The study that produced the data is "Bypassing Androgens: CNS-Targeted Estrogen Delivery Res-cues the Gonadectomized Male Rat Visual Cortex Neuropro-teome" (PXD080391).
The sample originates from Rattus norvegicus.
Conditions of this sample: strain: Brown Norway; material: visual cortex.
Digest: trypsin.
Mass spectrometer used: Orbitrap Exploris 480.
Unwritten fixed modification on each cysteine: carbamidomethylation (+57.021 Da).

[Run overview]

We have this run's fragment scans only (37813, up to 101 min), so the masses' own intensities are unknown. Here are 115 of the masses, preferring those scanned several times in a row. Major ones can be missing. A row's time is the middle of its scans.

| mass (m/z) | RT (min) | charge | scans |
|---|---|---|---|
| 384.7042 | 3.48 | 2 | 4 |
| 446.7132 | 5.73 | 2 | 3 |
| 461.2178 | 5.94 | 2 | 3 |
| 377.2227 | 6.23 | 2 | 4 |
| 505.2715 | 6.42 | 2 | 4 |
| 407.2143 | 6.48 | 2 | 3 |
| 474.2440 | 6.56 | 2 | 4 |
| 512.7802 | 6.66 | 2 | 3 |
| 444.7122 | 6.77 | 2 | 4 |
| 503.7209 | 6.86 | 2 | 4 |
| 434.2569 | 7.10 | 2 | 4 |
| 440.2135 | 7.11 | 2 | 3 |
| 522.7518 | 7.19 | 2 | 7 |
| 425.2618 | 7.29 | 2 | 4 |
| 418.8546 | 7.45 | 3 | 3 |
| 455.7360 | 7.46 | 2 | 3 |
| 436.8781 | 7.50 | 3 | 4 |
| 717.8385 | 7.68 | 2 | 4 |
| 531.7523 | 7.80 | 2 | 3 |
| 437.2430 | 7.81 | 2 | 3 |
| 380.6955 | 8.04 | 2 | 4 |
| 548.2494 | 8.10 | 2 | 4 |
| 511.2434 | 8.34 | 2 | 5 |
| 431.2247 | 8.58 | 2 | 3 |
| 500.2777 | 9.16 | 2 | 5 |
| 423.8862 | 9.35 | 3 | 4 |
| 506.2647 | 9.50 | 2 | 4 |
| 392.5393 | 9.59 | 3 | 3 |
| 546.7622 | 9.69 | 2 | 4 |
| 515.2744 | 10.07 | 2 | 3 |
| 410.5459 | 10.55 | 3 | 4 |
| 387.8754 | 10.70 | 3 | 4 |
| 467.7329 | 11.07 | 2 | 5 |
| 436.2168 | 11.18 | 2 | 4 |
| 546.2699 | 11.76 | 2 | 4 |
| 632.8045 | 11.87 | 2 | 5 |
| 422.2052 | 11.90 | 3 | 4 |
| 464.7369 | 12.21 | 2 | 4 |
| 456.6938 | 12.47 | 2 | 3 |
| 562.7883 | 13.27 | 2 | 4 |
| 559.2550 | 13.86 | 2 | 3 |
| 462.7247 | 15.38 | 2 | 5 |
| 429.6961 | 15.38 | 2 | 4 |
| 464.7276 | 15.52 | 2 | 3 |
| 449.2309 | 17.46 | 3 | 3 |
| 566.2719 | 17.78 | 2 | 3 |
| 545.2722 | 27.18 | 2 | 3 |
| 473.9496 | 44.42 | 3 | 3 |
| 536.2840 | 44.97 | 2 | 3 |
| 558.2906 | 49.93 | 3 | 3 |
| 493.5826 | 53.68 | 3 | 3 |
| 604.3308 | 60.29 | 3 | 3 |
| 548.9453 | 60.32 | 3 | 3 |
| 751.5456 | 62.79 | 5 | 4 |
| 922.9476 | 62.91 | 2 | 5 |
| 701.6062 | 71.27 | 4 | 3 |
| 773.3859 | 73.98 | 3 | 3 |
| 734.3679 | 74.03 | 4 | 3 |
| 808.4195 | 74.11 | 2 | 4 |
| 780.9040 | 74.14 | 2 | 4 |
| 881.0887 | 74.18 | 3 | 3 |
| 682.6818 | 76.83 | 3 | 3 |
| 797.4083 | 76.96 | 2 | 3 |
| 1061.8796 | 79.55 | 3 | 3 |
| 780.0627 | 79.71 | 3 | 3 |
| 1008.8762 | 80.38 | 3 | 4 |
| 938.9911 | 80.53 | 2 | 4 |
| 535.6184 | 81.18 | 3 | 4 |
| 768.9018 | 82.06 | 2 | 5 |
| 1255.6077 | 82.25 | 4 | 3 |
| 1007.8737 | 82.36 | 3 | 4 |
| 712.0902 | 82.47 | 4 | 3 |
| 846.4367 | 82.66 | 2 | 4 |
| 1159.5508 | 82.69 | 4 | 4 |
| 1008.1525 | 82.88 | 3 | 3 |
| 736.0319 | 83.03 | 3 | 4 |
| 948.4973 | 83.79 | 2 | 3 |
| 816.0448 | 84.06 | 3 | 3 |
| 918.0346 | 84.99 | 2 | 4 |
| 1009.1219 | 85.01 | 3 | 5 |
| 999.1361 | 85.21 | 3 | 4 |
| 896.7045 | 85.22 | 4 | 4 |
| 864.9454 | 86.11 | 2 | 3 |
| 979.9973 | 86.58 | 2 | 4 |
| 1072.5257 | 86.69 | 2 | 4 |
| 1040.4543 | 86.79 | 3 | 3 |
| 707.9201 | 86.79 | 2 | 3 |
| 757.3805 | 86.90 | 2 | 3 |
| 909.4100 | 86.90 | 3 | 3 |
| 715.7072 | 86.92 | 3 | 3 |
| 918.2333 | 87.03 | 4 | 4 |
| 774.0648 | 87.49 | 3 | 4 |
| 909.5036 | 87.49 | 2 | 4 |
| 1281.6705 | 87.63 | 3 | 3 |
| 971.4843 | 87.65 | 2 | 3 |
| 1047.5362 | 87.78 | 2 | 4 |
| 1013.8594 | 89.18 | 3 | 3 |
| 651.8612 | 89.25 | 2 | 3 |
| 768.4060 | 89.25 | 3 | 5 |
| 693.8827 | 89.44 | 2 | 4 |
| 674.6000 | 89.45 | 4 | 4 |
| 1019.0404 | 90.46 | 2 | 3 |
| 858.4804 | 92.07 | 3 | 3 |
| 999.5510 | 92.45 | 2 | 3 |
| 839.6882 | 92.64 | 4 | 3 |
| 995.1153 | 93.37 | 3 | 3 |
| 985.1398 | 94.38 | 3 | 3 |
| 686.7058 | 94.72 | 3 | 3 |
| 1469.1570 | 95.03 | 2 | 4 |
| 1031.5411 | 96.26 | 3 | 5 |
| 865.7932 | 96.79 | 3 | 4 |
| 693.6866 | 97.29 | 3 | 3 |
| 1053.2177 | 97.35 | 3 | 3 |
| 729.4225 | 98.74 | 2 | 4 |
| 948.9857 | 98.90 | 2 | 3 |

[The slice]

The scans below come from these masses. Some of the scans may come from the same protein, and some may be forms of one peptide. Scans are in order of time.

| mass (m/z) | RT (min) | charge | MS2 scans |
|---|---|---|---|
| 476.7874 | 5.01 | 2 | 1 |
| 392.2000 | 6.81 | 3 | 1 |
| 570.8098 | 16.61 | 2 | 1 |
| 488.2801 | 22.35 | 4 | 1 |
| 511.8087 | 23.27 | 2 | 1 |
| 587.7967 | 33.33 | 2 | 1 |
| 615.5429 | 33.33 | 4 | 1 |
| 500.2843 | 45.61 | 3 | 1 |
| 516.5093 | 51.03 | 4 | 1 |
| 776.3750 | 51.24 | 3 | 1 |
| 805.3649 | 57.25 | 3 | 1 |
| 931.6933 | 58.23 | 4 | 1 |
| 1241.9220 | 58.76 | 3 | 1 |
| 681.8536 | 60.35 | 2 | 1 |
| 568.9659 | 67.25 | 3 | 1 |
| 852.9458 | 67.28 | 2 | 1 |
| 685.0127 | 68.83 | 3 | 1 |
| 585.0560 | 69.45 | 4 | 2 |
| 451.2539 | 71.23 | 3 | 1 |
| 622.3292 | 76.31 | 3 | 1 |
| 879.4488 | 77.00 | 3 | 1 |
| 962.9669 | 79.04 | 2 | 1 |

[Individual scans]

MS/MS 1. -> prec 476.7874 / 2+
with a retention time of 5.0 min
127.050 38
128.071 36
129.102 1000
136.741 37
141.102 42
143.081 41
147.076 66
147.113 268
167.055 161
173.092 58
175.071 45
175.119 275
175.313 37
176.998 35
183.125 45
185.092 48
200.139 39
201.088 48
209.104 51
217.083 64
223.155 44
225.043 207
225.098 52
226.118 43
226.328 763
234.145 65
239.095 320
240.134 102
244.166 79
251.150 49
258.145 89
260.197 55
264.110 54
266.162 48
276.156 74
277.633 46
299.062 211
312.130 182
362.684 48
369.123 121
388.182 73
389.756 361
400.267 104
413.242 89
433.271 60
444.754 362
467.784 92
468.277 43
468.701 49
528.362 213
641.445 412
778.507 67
Best candidate: SSHLKRPK (0.99)
From: Family with sequence similarity 169, member A (Fam169a, A0A8I6G2A6)
Marked peaks: 129.102 (y1-H2O), 147.076 (a2), 147.113 (y1), 175.071 (b2), 244.166 (y2), 312.130 (b3), 389.756 (y6++), 400.267 (y3), 433.271 (y7++), 467.784 (precursor-H2O++), 468.277 (precursor-NH3++), 528.362 (y4), 641.445 (y5), 778.507 (y6)

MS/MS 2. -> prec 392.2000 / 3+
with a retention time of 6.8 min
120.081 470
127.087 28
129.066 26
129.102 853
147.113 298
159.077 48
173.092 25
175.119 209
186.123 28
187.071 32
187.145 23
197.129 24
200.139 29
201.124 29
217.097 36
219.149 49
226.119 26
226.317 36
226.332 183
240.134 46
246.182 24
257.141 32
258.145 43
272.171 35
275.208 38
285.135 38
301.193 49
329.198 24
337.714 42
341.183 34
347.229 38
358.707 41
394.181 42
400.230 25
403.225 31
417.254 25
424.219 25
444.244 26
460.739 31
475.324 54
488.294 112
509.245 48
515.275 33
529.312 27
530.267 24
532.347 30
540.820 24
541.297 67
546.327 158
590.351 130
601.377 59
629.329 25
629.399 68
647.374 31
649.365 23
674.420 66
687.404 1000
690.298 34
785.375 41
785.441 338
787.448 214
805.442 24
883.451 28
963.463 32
Best candidate: KGFDGSPGGPGAK (0.45); ASVSPVGCVNGK (0.05)
From: Collagen type IV alpha 3 chain (Col4a3, A0ABK0LX72), if the peptide is right
Marked peaks (first sequence): 120.081 (imm. F), 129.102 (y1-H2O), 147.113 (y1), 186.123 (b2), 200.139 (y2-H2O), 201.124 (y2-NH3), 258.145 (y3-NH3)

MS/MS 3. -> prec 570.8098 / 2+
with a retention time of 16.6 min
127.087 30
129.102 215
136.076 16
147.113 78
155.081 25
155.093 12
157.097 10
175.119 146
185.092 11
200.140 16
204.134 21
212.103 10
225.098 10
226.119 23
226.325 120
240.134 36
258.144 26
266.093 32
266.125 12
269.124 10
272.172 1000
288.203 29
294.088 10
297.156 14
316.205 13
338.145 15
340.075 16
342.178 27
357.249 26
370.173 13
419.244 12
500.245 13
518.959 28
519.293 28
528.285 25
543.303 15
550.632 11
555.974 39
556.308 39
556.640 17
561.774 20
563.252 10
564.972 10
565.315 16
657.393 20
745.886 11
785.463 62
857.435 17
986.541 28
Best candidate: GPGGSPSGLQKR (0.90)
From: Protein phosphatase 1 regulatory subunit 14A (Ppp1r14a, Q99MC0)
Marked peaks: 127.087 (a2), 155.081 (b2), 175.119 (y1), 212.103 (b3), 269.124 (b4), 338.145 (b5-H2O), 785.463 (y7), 986.541 (y10)

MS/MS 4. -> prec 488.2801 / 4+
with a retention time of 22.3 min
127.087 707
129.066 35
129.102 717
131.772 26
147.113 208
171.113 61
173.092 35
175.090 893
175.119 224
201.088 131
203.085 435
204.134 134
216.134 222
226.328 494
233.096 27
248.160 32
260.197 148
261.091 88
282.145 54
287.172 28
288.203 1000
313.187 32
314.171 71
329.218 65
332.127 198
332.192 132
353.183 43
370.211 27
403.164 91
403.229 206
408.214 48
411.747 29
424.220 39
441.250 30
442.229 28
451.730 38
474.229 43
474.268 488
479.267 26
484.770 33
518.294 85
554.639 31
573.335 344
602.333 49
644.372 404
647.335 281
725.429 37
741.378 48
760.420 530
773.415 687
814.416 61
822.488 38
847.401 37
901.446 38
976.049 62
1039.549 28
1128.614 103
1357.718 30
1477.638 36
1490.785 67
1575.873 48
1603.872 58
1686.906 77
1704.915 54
Best candidate: RAVSREDSVKPGAHLTVK (0.90)
From: Heterogeneous nuclear ribonucleoprotein A3 (Hnrnpa3, Q6URK4)
Marked peaks: 129.102 (y1-H2O), 147.113 (y1), 329.218 (y3-H2O), 403.229 (y8-NH3++), 411.747 (y8++), 442.229 (b8-H2O++), 725.429 (y7), 760.420 (y14-NH3++), 814.416 (b7), 822.488 (y8), 901.446 (b8), 1128.614 (b10), 1490.785 (b14), 1575.873 (a15), 1603.872 (b15), 1686.906 (b16-H2O), 1704.915 (b16)

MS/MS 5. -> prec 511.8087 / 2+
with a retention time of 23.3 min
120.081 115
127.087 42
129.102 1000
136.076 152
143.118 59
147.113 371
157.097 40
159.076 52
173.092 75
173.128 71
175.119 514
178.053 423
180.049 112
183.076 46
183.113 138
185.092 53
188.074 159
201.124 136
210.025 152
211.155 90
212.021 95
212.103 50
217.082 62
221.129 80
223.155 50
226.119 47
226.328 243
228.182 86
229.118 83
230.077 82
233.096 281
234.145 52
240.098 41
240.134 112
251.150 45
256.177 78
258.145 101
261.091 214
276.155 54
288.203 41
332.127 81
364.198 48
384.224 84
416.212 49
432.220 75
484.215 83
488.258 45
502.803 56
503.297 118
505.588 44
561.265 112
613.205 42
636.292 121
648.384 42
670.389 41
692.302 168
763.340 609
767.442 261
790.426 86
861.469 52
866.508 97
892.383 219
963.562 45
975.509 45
Best candidate: RVPPPTLSR (0.98)
From: Eukaryotic translation initiation factor 3 subunit A (Eif3a, Q1JU68)
Marked peaks: 175.119 (y1), 228.182 (a2), 256.177 (b2), 384.224 (y7++), 502.803 (precursor-H2O++), 503.297 (precursor-NH3++), 648.384 (b6), 670.389 (y6), 767.442 (y7), 866.508 (y8)
Likely interfering peptide: MEAMEQER [z=2] - 261.091 (b2), 332.127 (b3), 432.220 (y3), 561.265 (y4), 692.302 (y5), 763.340 (y6), 892.383 (y7)

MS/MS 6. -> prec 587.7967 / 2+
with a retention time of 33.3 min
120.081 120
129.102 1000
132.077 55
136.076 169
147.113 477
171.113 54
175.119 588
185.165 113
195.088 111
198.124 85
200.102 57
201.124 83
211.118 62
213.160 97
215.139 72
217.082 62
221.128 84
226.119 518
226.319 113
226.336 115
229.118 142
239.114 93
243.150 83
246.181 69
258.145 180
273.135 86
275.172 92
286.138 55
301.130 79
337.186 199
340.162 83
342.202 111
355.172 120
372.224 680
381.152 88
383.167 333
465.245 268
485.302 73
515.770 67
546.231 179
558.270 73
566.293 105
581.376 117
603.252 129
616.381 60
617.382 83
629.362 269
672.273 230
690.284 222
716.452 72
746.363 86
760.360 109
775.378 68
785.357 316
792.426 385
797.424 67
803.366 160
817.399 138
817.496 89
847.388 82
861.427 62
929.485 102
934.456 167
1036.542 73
Best candidate: KGFDGSPGGPGAK (0.90)
From: Collagen type IV alpha 3 chain (Col4a3, A0ABK0LX72)
Marked peaks: 120.081 (imm. F), 129.102 (y1-H2O), 147.113 (y1), 201.124 (y2-NH3), 226.119 (int PGA), 258.145 (y3-NH3), 275.172 (y3), 372.224 (y4), 566.293 (y7-NH3), 775.378 (a9), 785.357 (b9-H2O), 803.366 (b9)

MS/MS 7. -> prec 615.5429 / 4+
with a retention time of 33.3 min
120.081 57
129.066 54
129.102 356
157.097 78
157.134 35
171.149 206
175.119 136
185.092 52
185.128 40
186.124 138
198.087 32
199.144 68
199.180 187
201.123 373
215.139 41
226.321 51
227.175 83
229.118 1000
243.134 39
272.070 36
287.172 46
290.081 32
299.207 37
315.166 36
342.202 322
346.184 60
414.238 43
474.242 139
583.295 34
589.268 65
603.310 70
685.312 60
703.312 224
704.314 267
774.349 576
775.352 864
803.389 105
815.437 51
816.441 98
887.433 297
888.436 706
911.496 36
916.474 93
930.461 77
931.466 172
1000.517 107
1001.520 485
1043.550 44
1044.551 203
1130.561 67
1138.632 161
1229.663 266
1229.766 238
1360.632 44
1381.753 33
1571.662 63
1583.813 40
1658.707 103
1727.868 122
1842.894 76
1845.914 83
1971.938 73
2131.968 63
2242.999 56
Best candidate: VVECEDGSSDKDARPALETQPR (0.90)
From: Family with sequence similarity 169, member A (Fam169a, A0A8I6G2A6)
Marked peaks: 171.149 (a2), 175.119 (y1), 199.144 (b2), 911.496 (y8), 1138.632 (y10), 1381.753 (y12), 1583.813 (y14), 1727.868 (y16), 1842.894 (y17), 1971.938 (y18), 2131.968 (y19), 2242.999 (y20-H2O)
Likely interfering peptide: VEIIANDQGNR [z=2] - 229.118 (b2), 342.202 (b3), 346.184 (y3), 474.242 (y4), 589.268 (y5), 703.312 (y6), 774.349 (y7), 887.433 (y8), 1000.517 (y9)

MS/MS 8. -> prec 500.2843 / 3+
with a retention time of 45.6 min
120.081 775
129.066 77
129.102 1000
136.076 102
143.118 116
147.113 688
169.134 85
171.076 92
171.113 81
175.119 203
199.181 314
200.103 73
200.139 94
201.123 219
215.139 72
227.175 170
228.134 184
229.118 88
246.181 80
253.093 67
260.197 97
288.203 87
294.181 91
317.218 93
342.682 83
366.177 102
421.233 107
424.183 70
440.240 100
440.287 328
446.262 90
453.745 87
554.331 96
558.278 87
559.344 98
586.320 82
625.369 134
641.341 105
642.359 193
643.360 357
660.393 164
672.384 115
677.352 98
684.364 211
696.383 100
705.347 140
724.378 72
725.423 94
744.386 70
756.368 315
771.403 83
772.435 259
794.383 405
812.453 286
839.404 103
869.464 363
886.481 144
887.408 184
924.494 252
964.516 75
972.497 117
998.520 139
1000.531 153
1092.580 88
Best candidate: GSAKELLQHQFLK (0.99)
From: Serine/threonine-protein kinase PAK 1 (Pak1, P35465)
Marked peaks: 120.081 (imm. F), 129.102 (y1-H2O), 147.113 (y1), 260.197 (y2), 586.320 (b6), 672.384 (y5), 964.516 (b9), 1092.580 (b10)

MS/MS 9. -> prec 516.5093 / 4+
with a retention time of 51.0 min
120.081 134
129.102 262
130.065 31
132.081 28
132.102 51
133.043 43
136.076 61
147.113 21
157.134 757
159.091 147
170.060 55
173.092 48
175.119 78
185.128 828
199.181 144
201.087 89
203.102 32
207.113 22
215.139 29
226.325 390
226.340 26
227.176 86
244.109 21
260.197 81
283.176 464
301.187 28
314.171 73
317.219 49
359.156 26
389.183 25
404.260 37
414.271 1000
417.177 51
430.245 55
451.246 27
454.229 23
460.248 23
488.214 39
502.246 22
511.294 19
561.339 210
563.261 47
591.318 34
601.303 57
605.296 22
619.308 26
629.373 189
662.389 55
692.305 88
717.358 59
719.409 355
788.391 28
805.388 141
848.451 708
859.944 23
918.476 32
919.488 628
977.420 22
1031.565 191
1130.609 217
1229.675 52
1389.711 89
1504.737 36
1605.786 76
Best candidate: WGTLTDCVVMRDPQTKR (0.90)
From: Heterogeneous nuclear ribonucleoprotein A3 (Hnrnpa3, Q6URK4)
Marked peaks: 133.043 (imm. C(cam)), 159.091 (imm. W), 175.119 (y1), 244.109 (b2), 404.260 (y3), 502.246 (y12+++), 629.373 (y5), 859.944 (y14++), 1130.609 (y9), 1229.675 (y10), 1389.711 (y11), 1504.737 (y12), 1605.786 (y13)
Likely interfering peptide: LLIEMEQR [z=2] - 227.176 (b2), 563.261 (y4), 692.305 (y5), 805.388 (y6), 918.476 (y7)

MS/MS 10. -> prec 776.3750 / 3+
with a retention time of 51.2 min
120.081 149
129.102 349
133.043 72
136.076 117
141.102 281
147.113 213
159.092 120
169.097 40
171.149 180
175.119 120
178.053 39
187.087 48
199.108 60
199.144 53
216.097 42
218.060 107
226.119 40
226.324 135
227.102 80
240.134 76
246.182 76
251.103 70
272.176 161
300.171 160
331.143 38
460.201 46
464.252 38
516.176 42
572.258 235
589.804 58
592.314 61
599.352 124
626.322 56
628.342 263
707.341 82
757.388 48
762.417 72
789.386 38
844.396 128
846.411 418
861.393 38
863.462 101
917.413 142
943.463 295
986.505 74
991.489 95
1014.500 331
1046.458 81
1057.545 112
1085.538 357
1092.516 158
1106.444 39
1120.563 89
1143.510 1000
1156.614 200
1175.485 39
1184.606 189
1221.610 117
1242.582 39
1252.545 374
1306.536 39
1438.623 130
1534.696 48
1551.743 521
Best candidate: RPVSGEYGPAAVPECEPGLGER (0.99)
From: Family with sequence similarity 169, member A (Fam169a, A0A8I6G2A6)
Marked peaks: 133.043 (imm. C(cam)), 136.076 (imm. Y), 141.102 (int PA-CO), 169.097 (int PA), 175.119 (y1), 199.108 (int PE-CO), 226.119 (int GPA), 227.102 (int PE), 240.134 (int PAA), 516.176 (int PECE), 572.258 (y10++), 626.322 (b6), 628.342 (y6), 757.388 (y7), 789.386 (b7), 846.411 (b8), 917.413 (y8), 943.463 (b9), 986.505 (a10), 1014.500 (b10), 1046.458 (y9), 1057.545 (a11), 1085.538 (b11), 1143.510 (y10), 1156.614 (a12), 1184.606 (b12), 1242.582 (y11)
Likely interfering peptide: LWCTFHDQSMVK [z=2] - 147.113 (y1), 246.182 (y2), 300.171 (b2), 460.201 (b3), 464.252 (y4), 592.314 (y5), 707.341 (y6), 844.396 (y7), 1092.516 (y9), 1252.545 (y10), 1306.536 (b10), 1438.623 (y11)

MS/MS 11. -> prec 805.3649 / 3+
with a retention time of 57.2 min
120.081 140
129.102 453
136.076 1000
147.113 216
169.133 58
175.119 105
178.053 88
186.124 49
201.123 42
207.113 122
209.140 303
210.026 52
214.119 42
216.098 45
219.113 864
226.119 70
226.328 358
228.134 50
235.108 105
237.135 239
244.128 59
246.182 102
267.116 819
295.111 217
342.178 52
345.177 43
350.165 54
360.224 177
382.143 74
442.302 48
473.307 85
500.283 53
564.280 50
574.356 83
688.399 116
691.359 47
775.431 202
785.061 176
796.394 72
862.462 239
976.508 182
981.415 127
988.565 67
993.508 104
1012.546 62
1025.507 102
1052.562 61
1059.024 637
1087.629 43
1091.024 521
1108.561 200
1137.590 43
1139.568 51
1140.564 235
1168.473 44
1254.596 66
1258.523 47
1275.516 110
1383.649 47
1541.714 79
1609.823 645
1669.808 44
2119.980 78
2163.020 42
Best candidate: YMSFTDKSAEDYNSSNTLNVK (0.99)
From: Serine/threonine-protein kinase PAK 1 (Pak1, P35465)
Marked peaks: 120.081 (imm. F), 129.102 (y1-H2O), 136.076 (imm. Y), 147.113 (y1), 246.182 (y2), 267.116 (a2), 295.111 (b2), 345.177 (int TDK), 360.224 (y3), 382.143 (b3), 473.307 (y4), 574.356 (y5), 688.399 (y6), 775.431 (y7), 862.462 (y8), 976.508 (y9), 1139.568 (y10), 1254.596 (y11), 1275.516 (b11), 1383.649 (y12), 1541.714 (y14), 1669.808 (y15), 2119.980 (y19)

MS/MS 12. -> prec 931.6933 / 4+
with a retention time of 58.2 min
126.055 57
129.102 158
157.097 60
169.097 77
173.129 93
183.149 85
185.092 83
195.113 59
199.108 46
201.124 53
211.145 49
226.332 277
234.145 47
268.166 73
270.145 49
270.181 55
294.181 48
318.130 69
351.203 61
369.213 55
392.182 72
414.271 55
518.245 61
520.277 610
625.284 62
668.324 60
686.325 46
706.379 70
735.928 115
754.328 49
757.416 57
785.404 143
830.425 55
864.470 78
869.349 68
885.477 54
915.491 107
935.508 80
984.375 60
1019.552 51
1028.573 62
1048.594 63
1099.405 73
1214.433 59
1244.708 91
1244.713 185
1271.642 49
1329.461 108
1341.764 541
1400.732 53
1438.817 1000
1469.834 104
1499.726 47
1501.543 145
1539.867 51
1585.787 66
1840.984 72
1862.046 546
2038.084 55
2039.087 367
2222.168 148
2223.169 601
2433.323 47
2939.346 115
Best candidate: TVSETPAVPPVSEDEDDDDDATPPPVIAPRPEHTK (0.90)
From: Serine/threonine-protein kinase PAK 1 (Pak1, P35465)
Marked peaks: 129.102 (y1-H2O), 173.129 (a2), 201.124 (b2), 268.166 (int PAV), 270.145 (b3-H2O), 294.181 (int VPP), 318.130 (int SET), 369.213 (int TPAV), 518.245 (b5), 625.284 (int PPVSED), 668.324 (b7-H2O), 785.404 (b8), 864.470 (y7), 935.508 (y8), 1048.594 (y9), 1244.713 (y11), 1341.764 (y12), 1438.817 (y13), 1539.867 (y14), 2939.346 (y27)

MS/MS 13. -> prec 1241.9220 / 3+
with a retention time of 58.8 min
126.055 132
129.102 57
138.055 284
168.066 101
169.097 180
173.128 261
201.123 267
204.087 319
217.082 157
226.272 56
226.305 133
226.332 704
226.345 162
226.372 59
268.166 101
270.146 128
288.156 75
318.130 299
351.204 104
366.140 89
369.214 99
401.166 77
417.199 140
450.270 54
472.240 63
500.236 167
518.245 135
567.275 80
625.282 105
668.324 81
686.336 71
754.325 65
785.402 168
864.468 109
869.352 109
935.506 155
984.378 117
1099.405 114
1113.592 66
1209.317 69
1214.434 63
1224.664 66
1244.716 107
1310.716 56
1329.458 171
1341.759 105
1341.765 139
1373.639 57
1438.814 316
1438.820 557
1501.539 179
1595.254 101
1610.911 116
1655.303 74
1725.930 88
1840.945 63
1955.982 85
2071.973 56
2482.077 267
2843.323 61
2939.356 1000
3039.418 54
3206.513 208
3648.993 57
Same neutral mass as scan 12, at another charge. The peaks in common include scan 12's b5, b8, y7, y8, y11, y12, y13 and y27.
Best candidate: TVSETPAVPPVSEDEDDDDDATPPPVIAPRPEHTK (0.90)
From: Serine/threonine-protein kinase PAK 1 (Pak1, P35465)
Marked peaks: 129.102 (y1-H2O), 169.097 (int PA), 173.128 (a2), 201.123 (b2), 217.082 (int SE), 268.166 (int PAV), 270.146 (b3-H2O), 288.156 (b3), 318.130 (int SET), 369.214 (int TPAV), 417.199 (b4), 500.236 (b5-H2O), 518.245 (b5), 625.282 (int PPVSED), 668.324 (b7-H2O), 686.336 (b7), 785.402 (b8), 864.468 (y7), 935.506 (y8), 1244.716 (y11), 1341.765 (y12), 1438.814 (y13), 1595.254 (y30-NH3++), 1610.911 (y15), 1725.930 (y16), 1840.945 (y17), 1955.982 (y18), 2939.356 (y27), 3206.513 (y30)

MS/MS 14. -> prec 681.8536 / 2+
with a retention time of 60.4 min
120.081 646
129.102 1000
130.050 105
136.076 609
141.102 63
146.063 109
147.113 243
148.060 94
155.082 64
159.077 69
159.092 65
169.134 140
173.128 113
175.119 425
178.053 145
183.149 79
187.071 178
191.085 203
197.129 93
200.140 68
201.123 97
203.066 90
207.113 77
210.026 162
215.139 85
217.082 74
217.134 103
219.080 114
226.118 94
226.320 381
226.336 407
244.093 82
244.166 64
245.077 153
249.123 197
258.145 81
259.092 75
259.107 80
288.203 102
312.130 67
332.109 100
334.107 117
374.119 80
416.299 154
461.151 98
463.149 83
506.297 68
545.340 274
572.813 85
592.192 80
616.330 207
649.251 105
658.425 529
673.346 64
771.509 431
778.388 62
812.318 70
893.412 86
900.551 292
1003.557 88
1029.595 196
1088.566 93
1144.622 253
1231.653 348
Best candidate: MSDEEILEKLR (0.99)
From: Serine/threonine-protein kinase PAK 1 (Pak1, P35465)
Marked peaks: 175.119 (y1), 191.085 (a2), 219.080 (b2), 288.203 (y2), 332.109 (int SDE), 334.107 (b3), 374.119 (int DEE), 416.299 (y3), 461.151 (int SDEE), 463.149 (b4), 506.297 (y8-H2O++), 545.340 (y4), 572.813 (y9++), 592.192 (b5), 616.330 (y10++), 658.425 (y5), 771.509 (y6), 900.551 (y7), 1029.595 (y8), 1144.622 (y9), 1231.653 (y10)

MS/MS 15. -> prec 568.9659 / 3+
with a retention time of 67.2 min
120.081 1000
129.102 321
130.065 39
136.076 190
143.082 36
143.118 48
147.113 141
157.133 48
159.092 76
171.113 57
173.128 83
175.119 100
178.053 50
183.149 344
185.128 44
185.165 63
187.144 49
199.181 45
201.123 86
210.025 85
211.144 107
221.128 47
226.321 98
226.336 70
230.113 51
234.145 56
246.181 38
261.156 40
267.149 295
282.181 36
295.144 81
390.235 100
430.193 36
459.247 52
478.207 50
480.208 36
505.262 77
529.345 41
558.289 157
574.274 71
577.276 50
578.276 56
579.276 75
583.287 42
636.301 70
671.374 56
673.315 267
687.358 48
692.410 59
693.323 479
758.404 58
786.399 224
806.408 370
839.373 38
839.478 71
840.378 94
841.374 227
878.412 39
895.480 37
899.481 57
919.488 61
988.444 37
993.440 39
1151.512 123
Best candidate: DIKSDNILLGMDGSVK (0.98)
From: Serine/threonine-protein kinase PAK 1 (Pak1, P35465) (or a close relative)
Marked peaks: 129.102 (y1-H2O), 147.113 (y1), 201.123 (a2), 246.181 (y2), 390.235 (y4), 430.193 (int SDNI), 505.262 (y5), 636.301 (y6), 673.315 (b6), 693.323 (y7), 758.404 (a7), 786.399 (b7), 806.408 (y8), 899.481 (b8), 919.488 (y9)

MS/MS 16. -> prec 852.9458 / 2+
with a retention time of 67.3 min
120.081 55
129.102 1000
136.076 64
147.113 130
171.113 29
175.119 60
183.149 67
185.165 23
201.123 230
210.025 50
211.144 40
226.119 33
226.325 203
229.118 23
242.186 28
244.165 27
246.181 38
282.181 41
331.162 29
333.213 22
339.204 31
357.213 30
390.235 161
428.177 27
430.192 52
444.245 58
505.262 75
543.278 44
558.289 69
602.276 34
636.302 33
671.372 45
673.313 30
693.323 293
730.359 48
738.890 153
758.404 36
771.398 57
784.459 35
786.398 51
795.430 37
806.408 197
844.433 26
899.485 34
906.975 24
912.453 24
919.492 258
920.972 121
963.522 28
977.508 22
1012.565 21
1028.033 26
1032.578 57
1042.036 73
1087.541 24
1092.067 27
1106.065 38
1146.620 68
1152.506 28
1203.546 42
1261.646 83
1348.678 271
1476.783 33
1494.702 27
Same neutral mass as scan 15, at another charge and at about the same time. Shared peaks include scan 15's y1, y2, y4, y5, y6, y7, y8 and y9.
Best candidate: DIKSDNILLGMDGSVK (0.99)
From: Serine/threonine-protein kinase PAK 1 (Pak1, P35465) (or a close relative)
Marked peaks: 129.102 (y1-H2O), 147.113 (y1), 171.113 (int LG), 201.123 (a2), 229.118 (b2), 242.186 (int IK), 246.181 (y2), 331.162 (int KSD), 333.213 (y3), 339.204 (b3-H2O), 357.213 (b3), 390.235 (y4), 430.192 (int SDNI), 444.245 (b4), 505.262 (y5), 636.302 (y6), 673.313 (b6), 693.323 (y7), 730.359 (b14++), 738.890 (y14++), 758.404 (a7), 786.398 (b7), 795.430 (y15++), 806.408 (y8), 844.433 (precursor-NH3++), 899.485 (b8), 919.492 (y9), 1012.565 (b9), 1032.578 (y10), 1146.620 (y11), 1261.646 (y12), 1348.678 (y13), 1476.783 (y14)

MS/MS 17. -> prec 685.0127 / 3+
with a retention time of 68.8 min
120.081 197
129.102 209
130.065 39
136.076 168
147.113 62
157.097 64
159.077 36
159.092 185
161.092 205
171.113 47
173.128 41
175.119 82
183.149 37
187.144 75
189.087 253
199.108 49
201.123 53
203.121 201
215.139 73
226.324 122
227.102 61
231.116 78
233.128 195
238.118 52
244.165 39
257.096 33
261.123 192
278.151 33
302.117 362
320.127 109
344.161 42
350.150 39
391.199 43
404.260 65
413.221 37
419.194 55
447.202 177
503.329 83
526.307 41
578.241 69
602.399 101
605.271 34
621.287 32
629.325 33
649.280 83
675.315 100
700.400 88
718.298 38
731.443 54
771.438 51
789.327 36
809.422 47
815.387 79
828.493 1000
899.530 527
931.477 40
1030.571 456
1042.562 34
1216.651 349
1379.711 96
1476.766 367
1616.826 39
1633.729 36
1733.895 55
Best candidate: STMVGTPYWMAPEVVTRK (0.99)
From: Serine/threonine-protein kinase PAK 1 (Pak1, P35465) (or a close relative)
Marked peaks: 129.102 (y1-H2O), 136.076 (imm. Y), 147.113 (y1), 157.097 (int VG), 159.077 (int GT), 159.092 (imm. W), 161.092 (a2), 171.113 (int TP-CO), 173.128 (int VT-CO), 189.087 (b2), 199.108 (int TP), 201.123 (int VT), 203.121 (int MV-CO), 227.102 (int PE), 231.116 (int MV), 233.128 (int PY-CO), 261.123 (int PY), 302.117 (b3-H2O), 320.127 (b3), 350.150 (int YW), 391.199 (a4), 404.260 (y3), 419.194 (b4), 447.202 (int PYW), 503.329 (y4), 578.241 (int PYWM), 602.399 (y5), 649.280 (int PYWMA), 731.443 (y6), 828.493 (y7), 899.530 (y8), 1030.571 (y9), 1216.651 (y10), 1379.711 (y11), 1476.766 (y12), 1616.826 (y14-H2O), 1733.895 (y15)

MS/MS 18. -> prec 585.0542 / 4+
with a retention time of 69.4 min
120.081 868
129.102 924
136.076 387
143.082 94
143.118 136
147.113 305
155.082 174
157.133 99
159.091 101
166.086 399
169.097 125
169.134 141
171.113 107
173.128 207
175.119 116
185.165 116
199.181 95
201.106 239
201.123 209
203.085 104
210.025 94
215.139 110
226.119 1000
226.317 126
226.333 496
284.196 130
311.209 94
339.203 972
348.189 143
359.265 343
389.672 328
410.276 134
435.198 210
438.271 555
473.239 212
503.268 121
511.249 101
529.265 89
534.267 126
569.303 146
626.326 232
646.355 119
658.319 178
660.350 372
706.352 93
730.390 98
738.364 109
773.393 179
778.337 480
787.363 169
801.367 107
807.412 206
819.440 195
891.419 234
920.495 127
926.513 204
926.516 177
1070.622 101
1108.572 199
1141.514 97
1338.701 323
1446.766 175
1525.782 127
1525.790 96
Best candidate: SEQKKNPQAVLDVLEFYNSK (0.90)
From: Serine/threonine-protein kinase PAK 1 (Pak1, P35465)
Marked peaks: 120.081 (imm. F), 129.102 (y1-H2O), 136.076 (imm. Y), 147.113 (y1), 166.086 (y3-NH3++), 284.196 (int AVL), 348.189 (y3), 473.239 (b4), 511.249 (y4), 658.319 (y5), 787.363 (y6), 1338.701 (b12), 1525.790 (y13)

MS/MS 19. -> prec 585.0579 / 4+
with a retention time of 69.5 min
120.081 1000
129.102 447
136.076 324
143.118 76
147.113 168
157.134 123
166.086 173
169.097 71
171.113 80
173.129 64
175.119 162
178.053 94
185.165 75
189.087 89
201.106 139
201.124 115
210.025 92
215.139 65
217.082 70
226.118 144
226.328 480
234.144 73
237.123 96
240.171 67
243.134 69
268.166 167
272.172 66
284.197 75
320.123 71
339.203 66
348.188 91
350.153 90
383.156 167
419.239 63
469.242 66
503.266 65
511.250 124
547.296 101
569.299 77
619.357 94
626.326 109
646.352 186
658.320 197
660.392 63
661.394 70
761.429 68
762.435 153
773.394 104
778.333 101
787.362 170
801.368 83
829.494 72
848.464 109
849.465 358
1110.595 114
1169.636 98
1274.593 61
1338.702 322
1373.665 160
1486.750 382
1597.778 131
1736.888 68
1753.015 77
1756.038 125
Same precursor as scan 18 and at about the same time. Recurring here: that scan's b12, y1, y3, y4, y5 and y6.
Best candidate: SEQKKNPQAVLDVLEFYNSK (0.99)
From: Serine/threonine-protein kinase PAK 1 (Pak1, P35465)
Marked peaks: 120.081 (imm. F), 129.102 (y1-H2O), 136.076 (imm. Y), 147.113 (y1), 166.086 (y3-NH3++), 189.087 (a2), 217.082 (b2), 234.144 (y2), 237.123 (b4++), 284.197 (int AVL), 348.188 (y3), 511.250 (y4), 658.320 (y5), 787.362 (y6), 1110.595 (b10), 1338.702 (b12), 1736.888 (y15)
Likely interfering peptide: DGFSTLQFPR [z=2] - 175.119 (y1), 272.172 (y2), 320.123 (b3), 419.239 (y3), 547.296 (y4), 761.429 (y6), 848.464 (y7)

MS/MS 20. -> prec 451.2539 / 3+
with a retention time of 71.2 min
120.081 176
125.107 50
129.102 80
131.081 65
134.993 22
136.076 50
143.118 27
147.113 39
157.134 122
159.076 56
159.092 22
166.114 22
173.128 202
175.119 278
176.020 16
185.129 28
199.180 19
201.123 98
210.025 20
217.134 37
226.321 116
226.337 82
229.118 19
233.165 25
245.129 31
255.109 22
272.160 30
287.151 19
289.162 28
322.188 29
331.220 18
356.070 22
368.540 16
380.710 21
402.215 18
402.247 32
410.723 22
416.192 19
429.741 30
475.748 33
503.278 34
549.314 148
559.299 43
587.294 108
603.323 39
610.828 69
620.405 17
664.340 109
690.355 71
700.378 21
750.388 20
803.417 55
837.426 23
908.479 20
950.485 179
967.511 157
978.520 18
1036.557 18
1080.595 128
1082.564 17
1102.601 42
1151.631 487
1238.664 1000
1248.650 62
Best candidate: LSAIFRDFLNR (0.99)
From: Serine/threonine-protein kinase PAK 1 (Pak1, P35465)
Marked peaks: 120.081 (imm. F), 131.081 (int SA-CO), 157.134 (int AI-CO), 159.076 (int SA), 173.128 (a2), 175.119 (y1), 185.129 (int AI), 201.123 (b2), 272.160 (b3), 289.162 (y2), 402.215 (y6-NH3++), 402.247 (y3), 410.723 (y6++), 475.748 (y7-NH3++), 549.314 (y4), 610.828 (y10-H2O++), 664.340 (y5), 803.417 (y6-NH3), 950.485 (y7-NH3), 967.511 (y7), 1080.595 (y8), 1151.631 (y9), 1238.664 (y10)

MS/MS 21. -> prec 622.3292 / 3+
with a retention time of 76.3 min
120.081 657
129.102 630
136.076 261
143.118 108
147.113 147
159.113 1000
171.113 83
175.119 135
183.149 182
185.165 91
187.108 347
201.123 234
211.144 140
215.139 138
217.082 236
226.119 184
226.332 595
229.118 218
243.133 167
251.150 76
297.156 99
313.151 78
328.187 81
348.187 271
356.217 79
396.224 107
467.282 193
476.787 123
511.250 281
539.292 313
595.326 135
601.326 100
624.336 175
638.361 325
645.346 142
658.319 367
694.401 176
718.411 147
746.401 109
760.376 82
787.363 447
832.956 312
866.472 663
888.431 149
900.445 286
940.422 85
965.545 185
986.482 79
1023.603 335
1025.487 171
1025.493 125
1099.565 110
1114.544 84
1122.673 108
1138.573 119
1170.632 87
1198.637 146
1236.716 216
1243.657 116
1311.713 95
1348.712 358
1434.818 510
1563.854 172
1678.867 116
Relative to scan 18, this peptide measures about 472.22 Da lighter. Shared peaks include scan 18's y1, y3, y4, y5 and y6. Shifted by that mass: scan 18's b12 to 866.472 (b8 here).
Best candidate: KNPQAVLDVLEFYNSK (0.99)
From: Serine/threonine-protein kinase PAK 1 (Pak1, P35465)
Marked peaks: 120.081 (imm. F), 129.102 (y1-H2O), 136.076 (imm. Y), 147.113 (y1), 226.119 (b2-NH3), 297.156 (int PQA), 328.187 (int VLD), 348.187 (y3), 396.224 (int PQAV), 511.250 (y4), 539.292 (b5), 595.326 (b11-H2O++), 624.336 (int PQAVLD), 638.361 (b6), 658.319 (y5), 787.363 (y6), 866.472 (b8), 900.445 (y7), 965.545 (b9), 1114.544 (y9)

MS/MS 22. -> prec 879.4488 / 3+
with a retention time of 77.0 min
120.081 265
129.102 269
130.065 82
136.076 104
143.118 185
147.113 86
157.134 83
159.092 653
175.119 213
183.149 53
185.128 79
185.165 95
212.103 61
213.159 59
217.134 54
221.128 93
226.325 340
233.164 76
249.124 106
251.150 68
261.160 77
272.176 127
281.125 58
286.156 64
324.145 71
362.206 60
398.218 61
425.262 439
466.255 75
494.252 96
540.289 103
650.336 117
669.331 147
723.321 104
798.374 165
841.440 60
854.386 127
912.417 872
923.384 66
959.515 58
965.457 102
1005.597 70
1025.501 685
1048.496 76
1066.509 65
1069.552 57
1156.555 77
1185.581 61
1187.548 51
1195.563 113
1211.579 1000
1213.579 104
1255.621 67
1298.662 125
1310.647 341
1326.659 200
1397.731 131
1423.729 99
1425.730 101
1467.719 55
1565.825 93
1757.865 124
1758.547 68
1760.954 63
Best candidate: unknown
Seems to contain ions of: GIWHNDNKTFLVWINEEDHLR [z=3] - 175.119 (y1), 425.262 (y3), 494.252 (b4), 540.289 (y4), 669.331 (y5), 723.321 (b6), 798.374 (y6), 912.417 (y7), 965.457 (b8), 1025.501 (y8), 1066.509 (b9), 1211.579 (y9), 1213.579 (b10), 1310.647 (y10), 1326.659 (b11), 1423.729 (y11), 1425.730 (b12)

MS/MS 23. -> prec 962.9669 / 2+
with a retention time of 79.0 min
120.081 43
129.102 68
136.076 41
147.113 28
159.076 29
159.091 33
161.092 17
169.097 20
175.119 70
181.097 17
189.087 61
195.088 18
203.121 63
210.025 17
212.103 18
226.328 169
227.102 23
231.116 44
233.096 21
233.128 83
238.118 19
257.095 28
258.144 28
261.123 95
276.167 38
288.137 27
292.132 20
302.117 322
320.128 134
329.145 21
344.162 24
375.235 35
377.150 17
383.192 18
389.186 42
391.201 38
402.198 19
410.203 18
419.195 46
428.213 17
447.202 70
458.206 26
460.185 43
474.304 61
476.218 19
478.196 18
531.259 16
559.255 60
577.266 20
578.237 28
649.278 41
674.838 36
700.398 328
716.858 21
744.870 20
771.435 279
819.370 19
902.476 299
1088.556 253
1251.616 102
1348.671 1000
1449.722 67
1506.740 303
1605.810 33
Relative to scan 17, this peptide measures about 128.10 Da lighter. Recurring here: scan 17's b2, b3 and b4. Shifted by that mass: that scan's y3 to 276.167 (y2 here), y4 to 375.235 (y3 here), y5 to 474.304 (y4 here), y7 to 700.398 (y6 here), y8 to 771.435 (y7 here).
Best candidate: STMVGTPYWMAPEVVTR (0.99)
From: Serine/threonine-protein kinase PAK 1 (Pak1, P35465) (or a close relative)
Marked peaks: 136.076 (imm. Y), 159.076 (int GT), 159.091 (imm. W), 161.092 (a2), 169.097 (int AP), 175.119 (y1), 189.087 (b2), 203.121 (int MV-CO), 227.102 (int PE), 231.116 (int MV), 233.096 (int TM), 233.128 (int PY-CO), 258.144 (int VGT), 261.123 (int PY), 276.167 (y2), 288.137 (int MVG), 292.132 (a3), 302.117 (b3-H2O), 320.128 (b3), 375.235 (y3), 389.186 (int TMVG), 391.201 (a4), 419.195 (b4), 447.202 (int PYW), 458.206 (b5-H2O), 474.304 (y4), 476.218 (b5), 559.255 (b6-H2O), 577.266 (b6), 649.278 (int PYWMA), 674.838 (y11++), 700.398 (y6), 744.870 (y13-H2O++), 771.435 (y7), 819.370 (b8-H2O), 902.476 (y8), 1088.556 (y9), 1251.616 (y10), 1348.671 (y11), 1449.722 (y12), 1506.740 (y13), 1605.810 (y14)

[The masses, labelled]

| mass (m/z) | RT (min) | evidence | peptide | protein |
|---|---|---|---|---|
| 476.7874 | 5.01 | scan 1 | SSHLKRPK | Fam169a |
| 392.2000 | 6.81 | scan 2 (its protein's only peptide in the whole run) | KGFDGSPGGPGAK (only a guess) | Col4a3, if the peptide is right (rests on one peptide) |
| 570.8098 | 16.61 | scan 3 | GPGGSPSGLQKR | Ppp1r14a |
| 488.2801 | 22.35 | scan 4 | RAVSREDSVKPGAHLTVK | Hnrnpa3 |
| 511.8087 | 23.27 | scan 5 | RVPPPTLSR | Eif3a |
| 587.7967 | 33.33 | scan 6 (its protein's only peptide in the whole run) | KGFDGSPGGPGAK | Col4a3 (rests on one peptide) |
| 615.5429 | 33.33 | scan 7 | VVECEDGSSDKDARPALETQPR | Fam169a |
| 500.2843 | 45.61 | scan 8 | GSAKELLQHQFLK | Pak1 |
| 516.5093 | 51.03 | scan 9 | WGTLTDCVVMRDPQTKR | Hnrnpa3 |
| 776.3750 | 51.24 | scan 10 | RPVSGEYGPAAVPECEPGLGER | Fam169a |
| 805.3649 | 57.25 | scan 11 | YMSFTDKSAEDYNSSNTLNVK | Pak1 |
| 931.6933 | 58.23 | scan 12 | TVSETPAVPPVSEDEDDDDDATPPPVIAPRPEHTK | Pak1 |
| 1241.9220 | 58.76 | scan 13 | TVSETPAVPPVSEDEDDDDDATPPPVIAPRPEHTK | Pak1 |
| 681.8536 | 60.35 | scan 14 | MSDEEILEKLR | Pak1 |
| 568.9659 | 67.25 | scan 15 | DIKSDNILLGMDGSVK | Pak1 (or a close relative) |
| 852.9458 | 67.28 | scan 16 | DIKSDNILLGMDGSVK | Pak1 (or a close relative) |
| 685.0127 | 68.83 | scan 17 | STMVGTPYWMAPEVVTRK | Pak1 (or a close relative) |
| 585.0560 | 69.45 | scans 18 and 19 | SEQKKNPQAVLDVLEFYNSK | Pak1 |
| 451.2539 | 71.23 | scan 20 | LSAIFRDFLNR | Pak1 |
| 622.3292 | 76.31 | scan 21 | KNPQAVLDVLEFYNSK | Pak1 |
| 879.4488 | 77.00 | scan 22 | no label | - |
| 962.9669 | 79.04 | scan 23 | STMVGTPYWMAPEVVTR | Pak1 (or a close relative) |

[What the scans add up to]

- Scans 1, 7 and 10: 3 peptides of Family with sequence similarity 169, member A (Fam169a, A0A8I6G2A6). These scans cover residues 278-299, 331-338 and 392-413 of its 666 residues.
- Scans 4 and 9: 2 peptides of Heterogeneous nuclear ribonucleoprotein A3 (Hnrnpa3, Q6URK4). These scans cover residues 58-74 and 109-126 of its 379 residues.
- Scans 8, 11, 12, 13, 14, 15, 16, 17, 18, 19, 20, 21 and 23: 10 peptides of Serine/threonine-protein kinase PAK 1 (Pak1, P35465). These scans cover residues 115-134, 142-197, 247-257, 388-403, 421-438, 489-499 and 509-521 of its 544 residues. 3 of the peptides could also come from a close relative.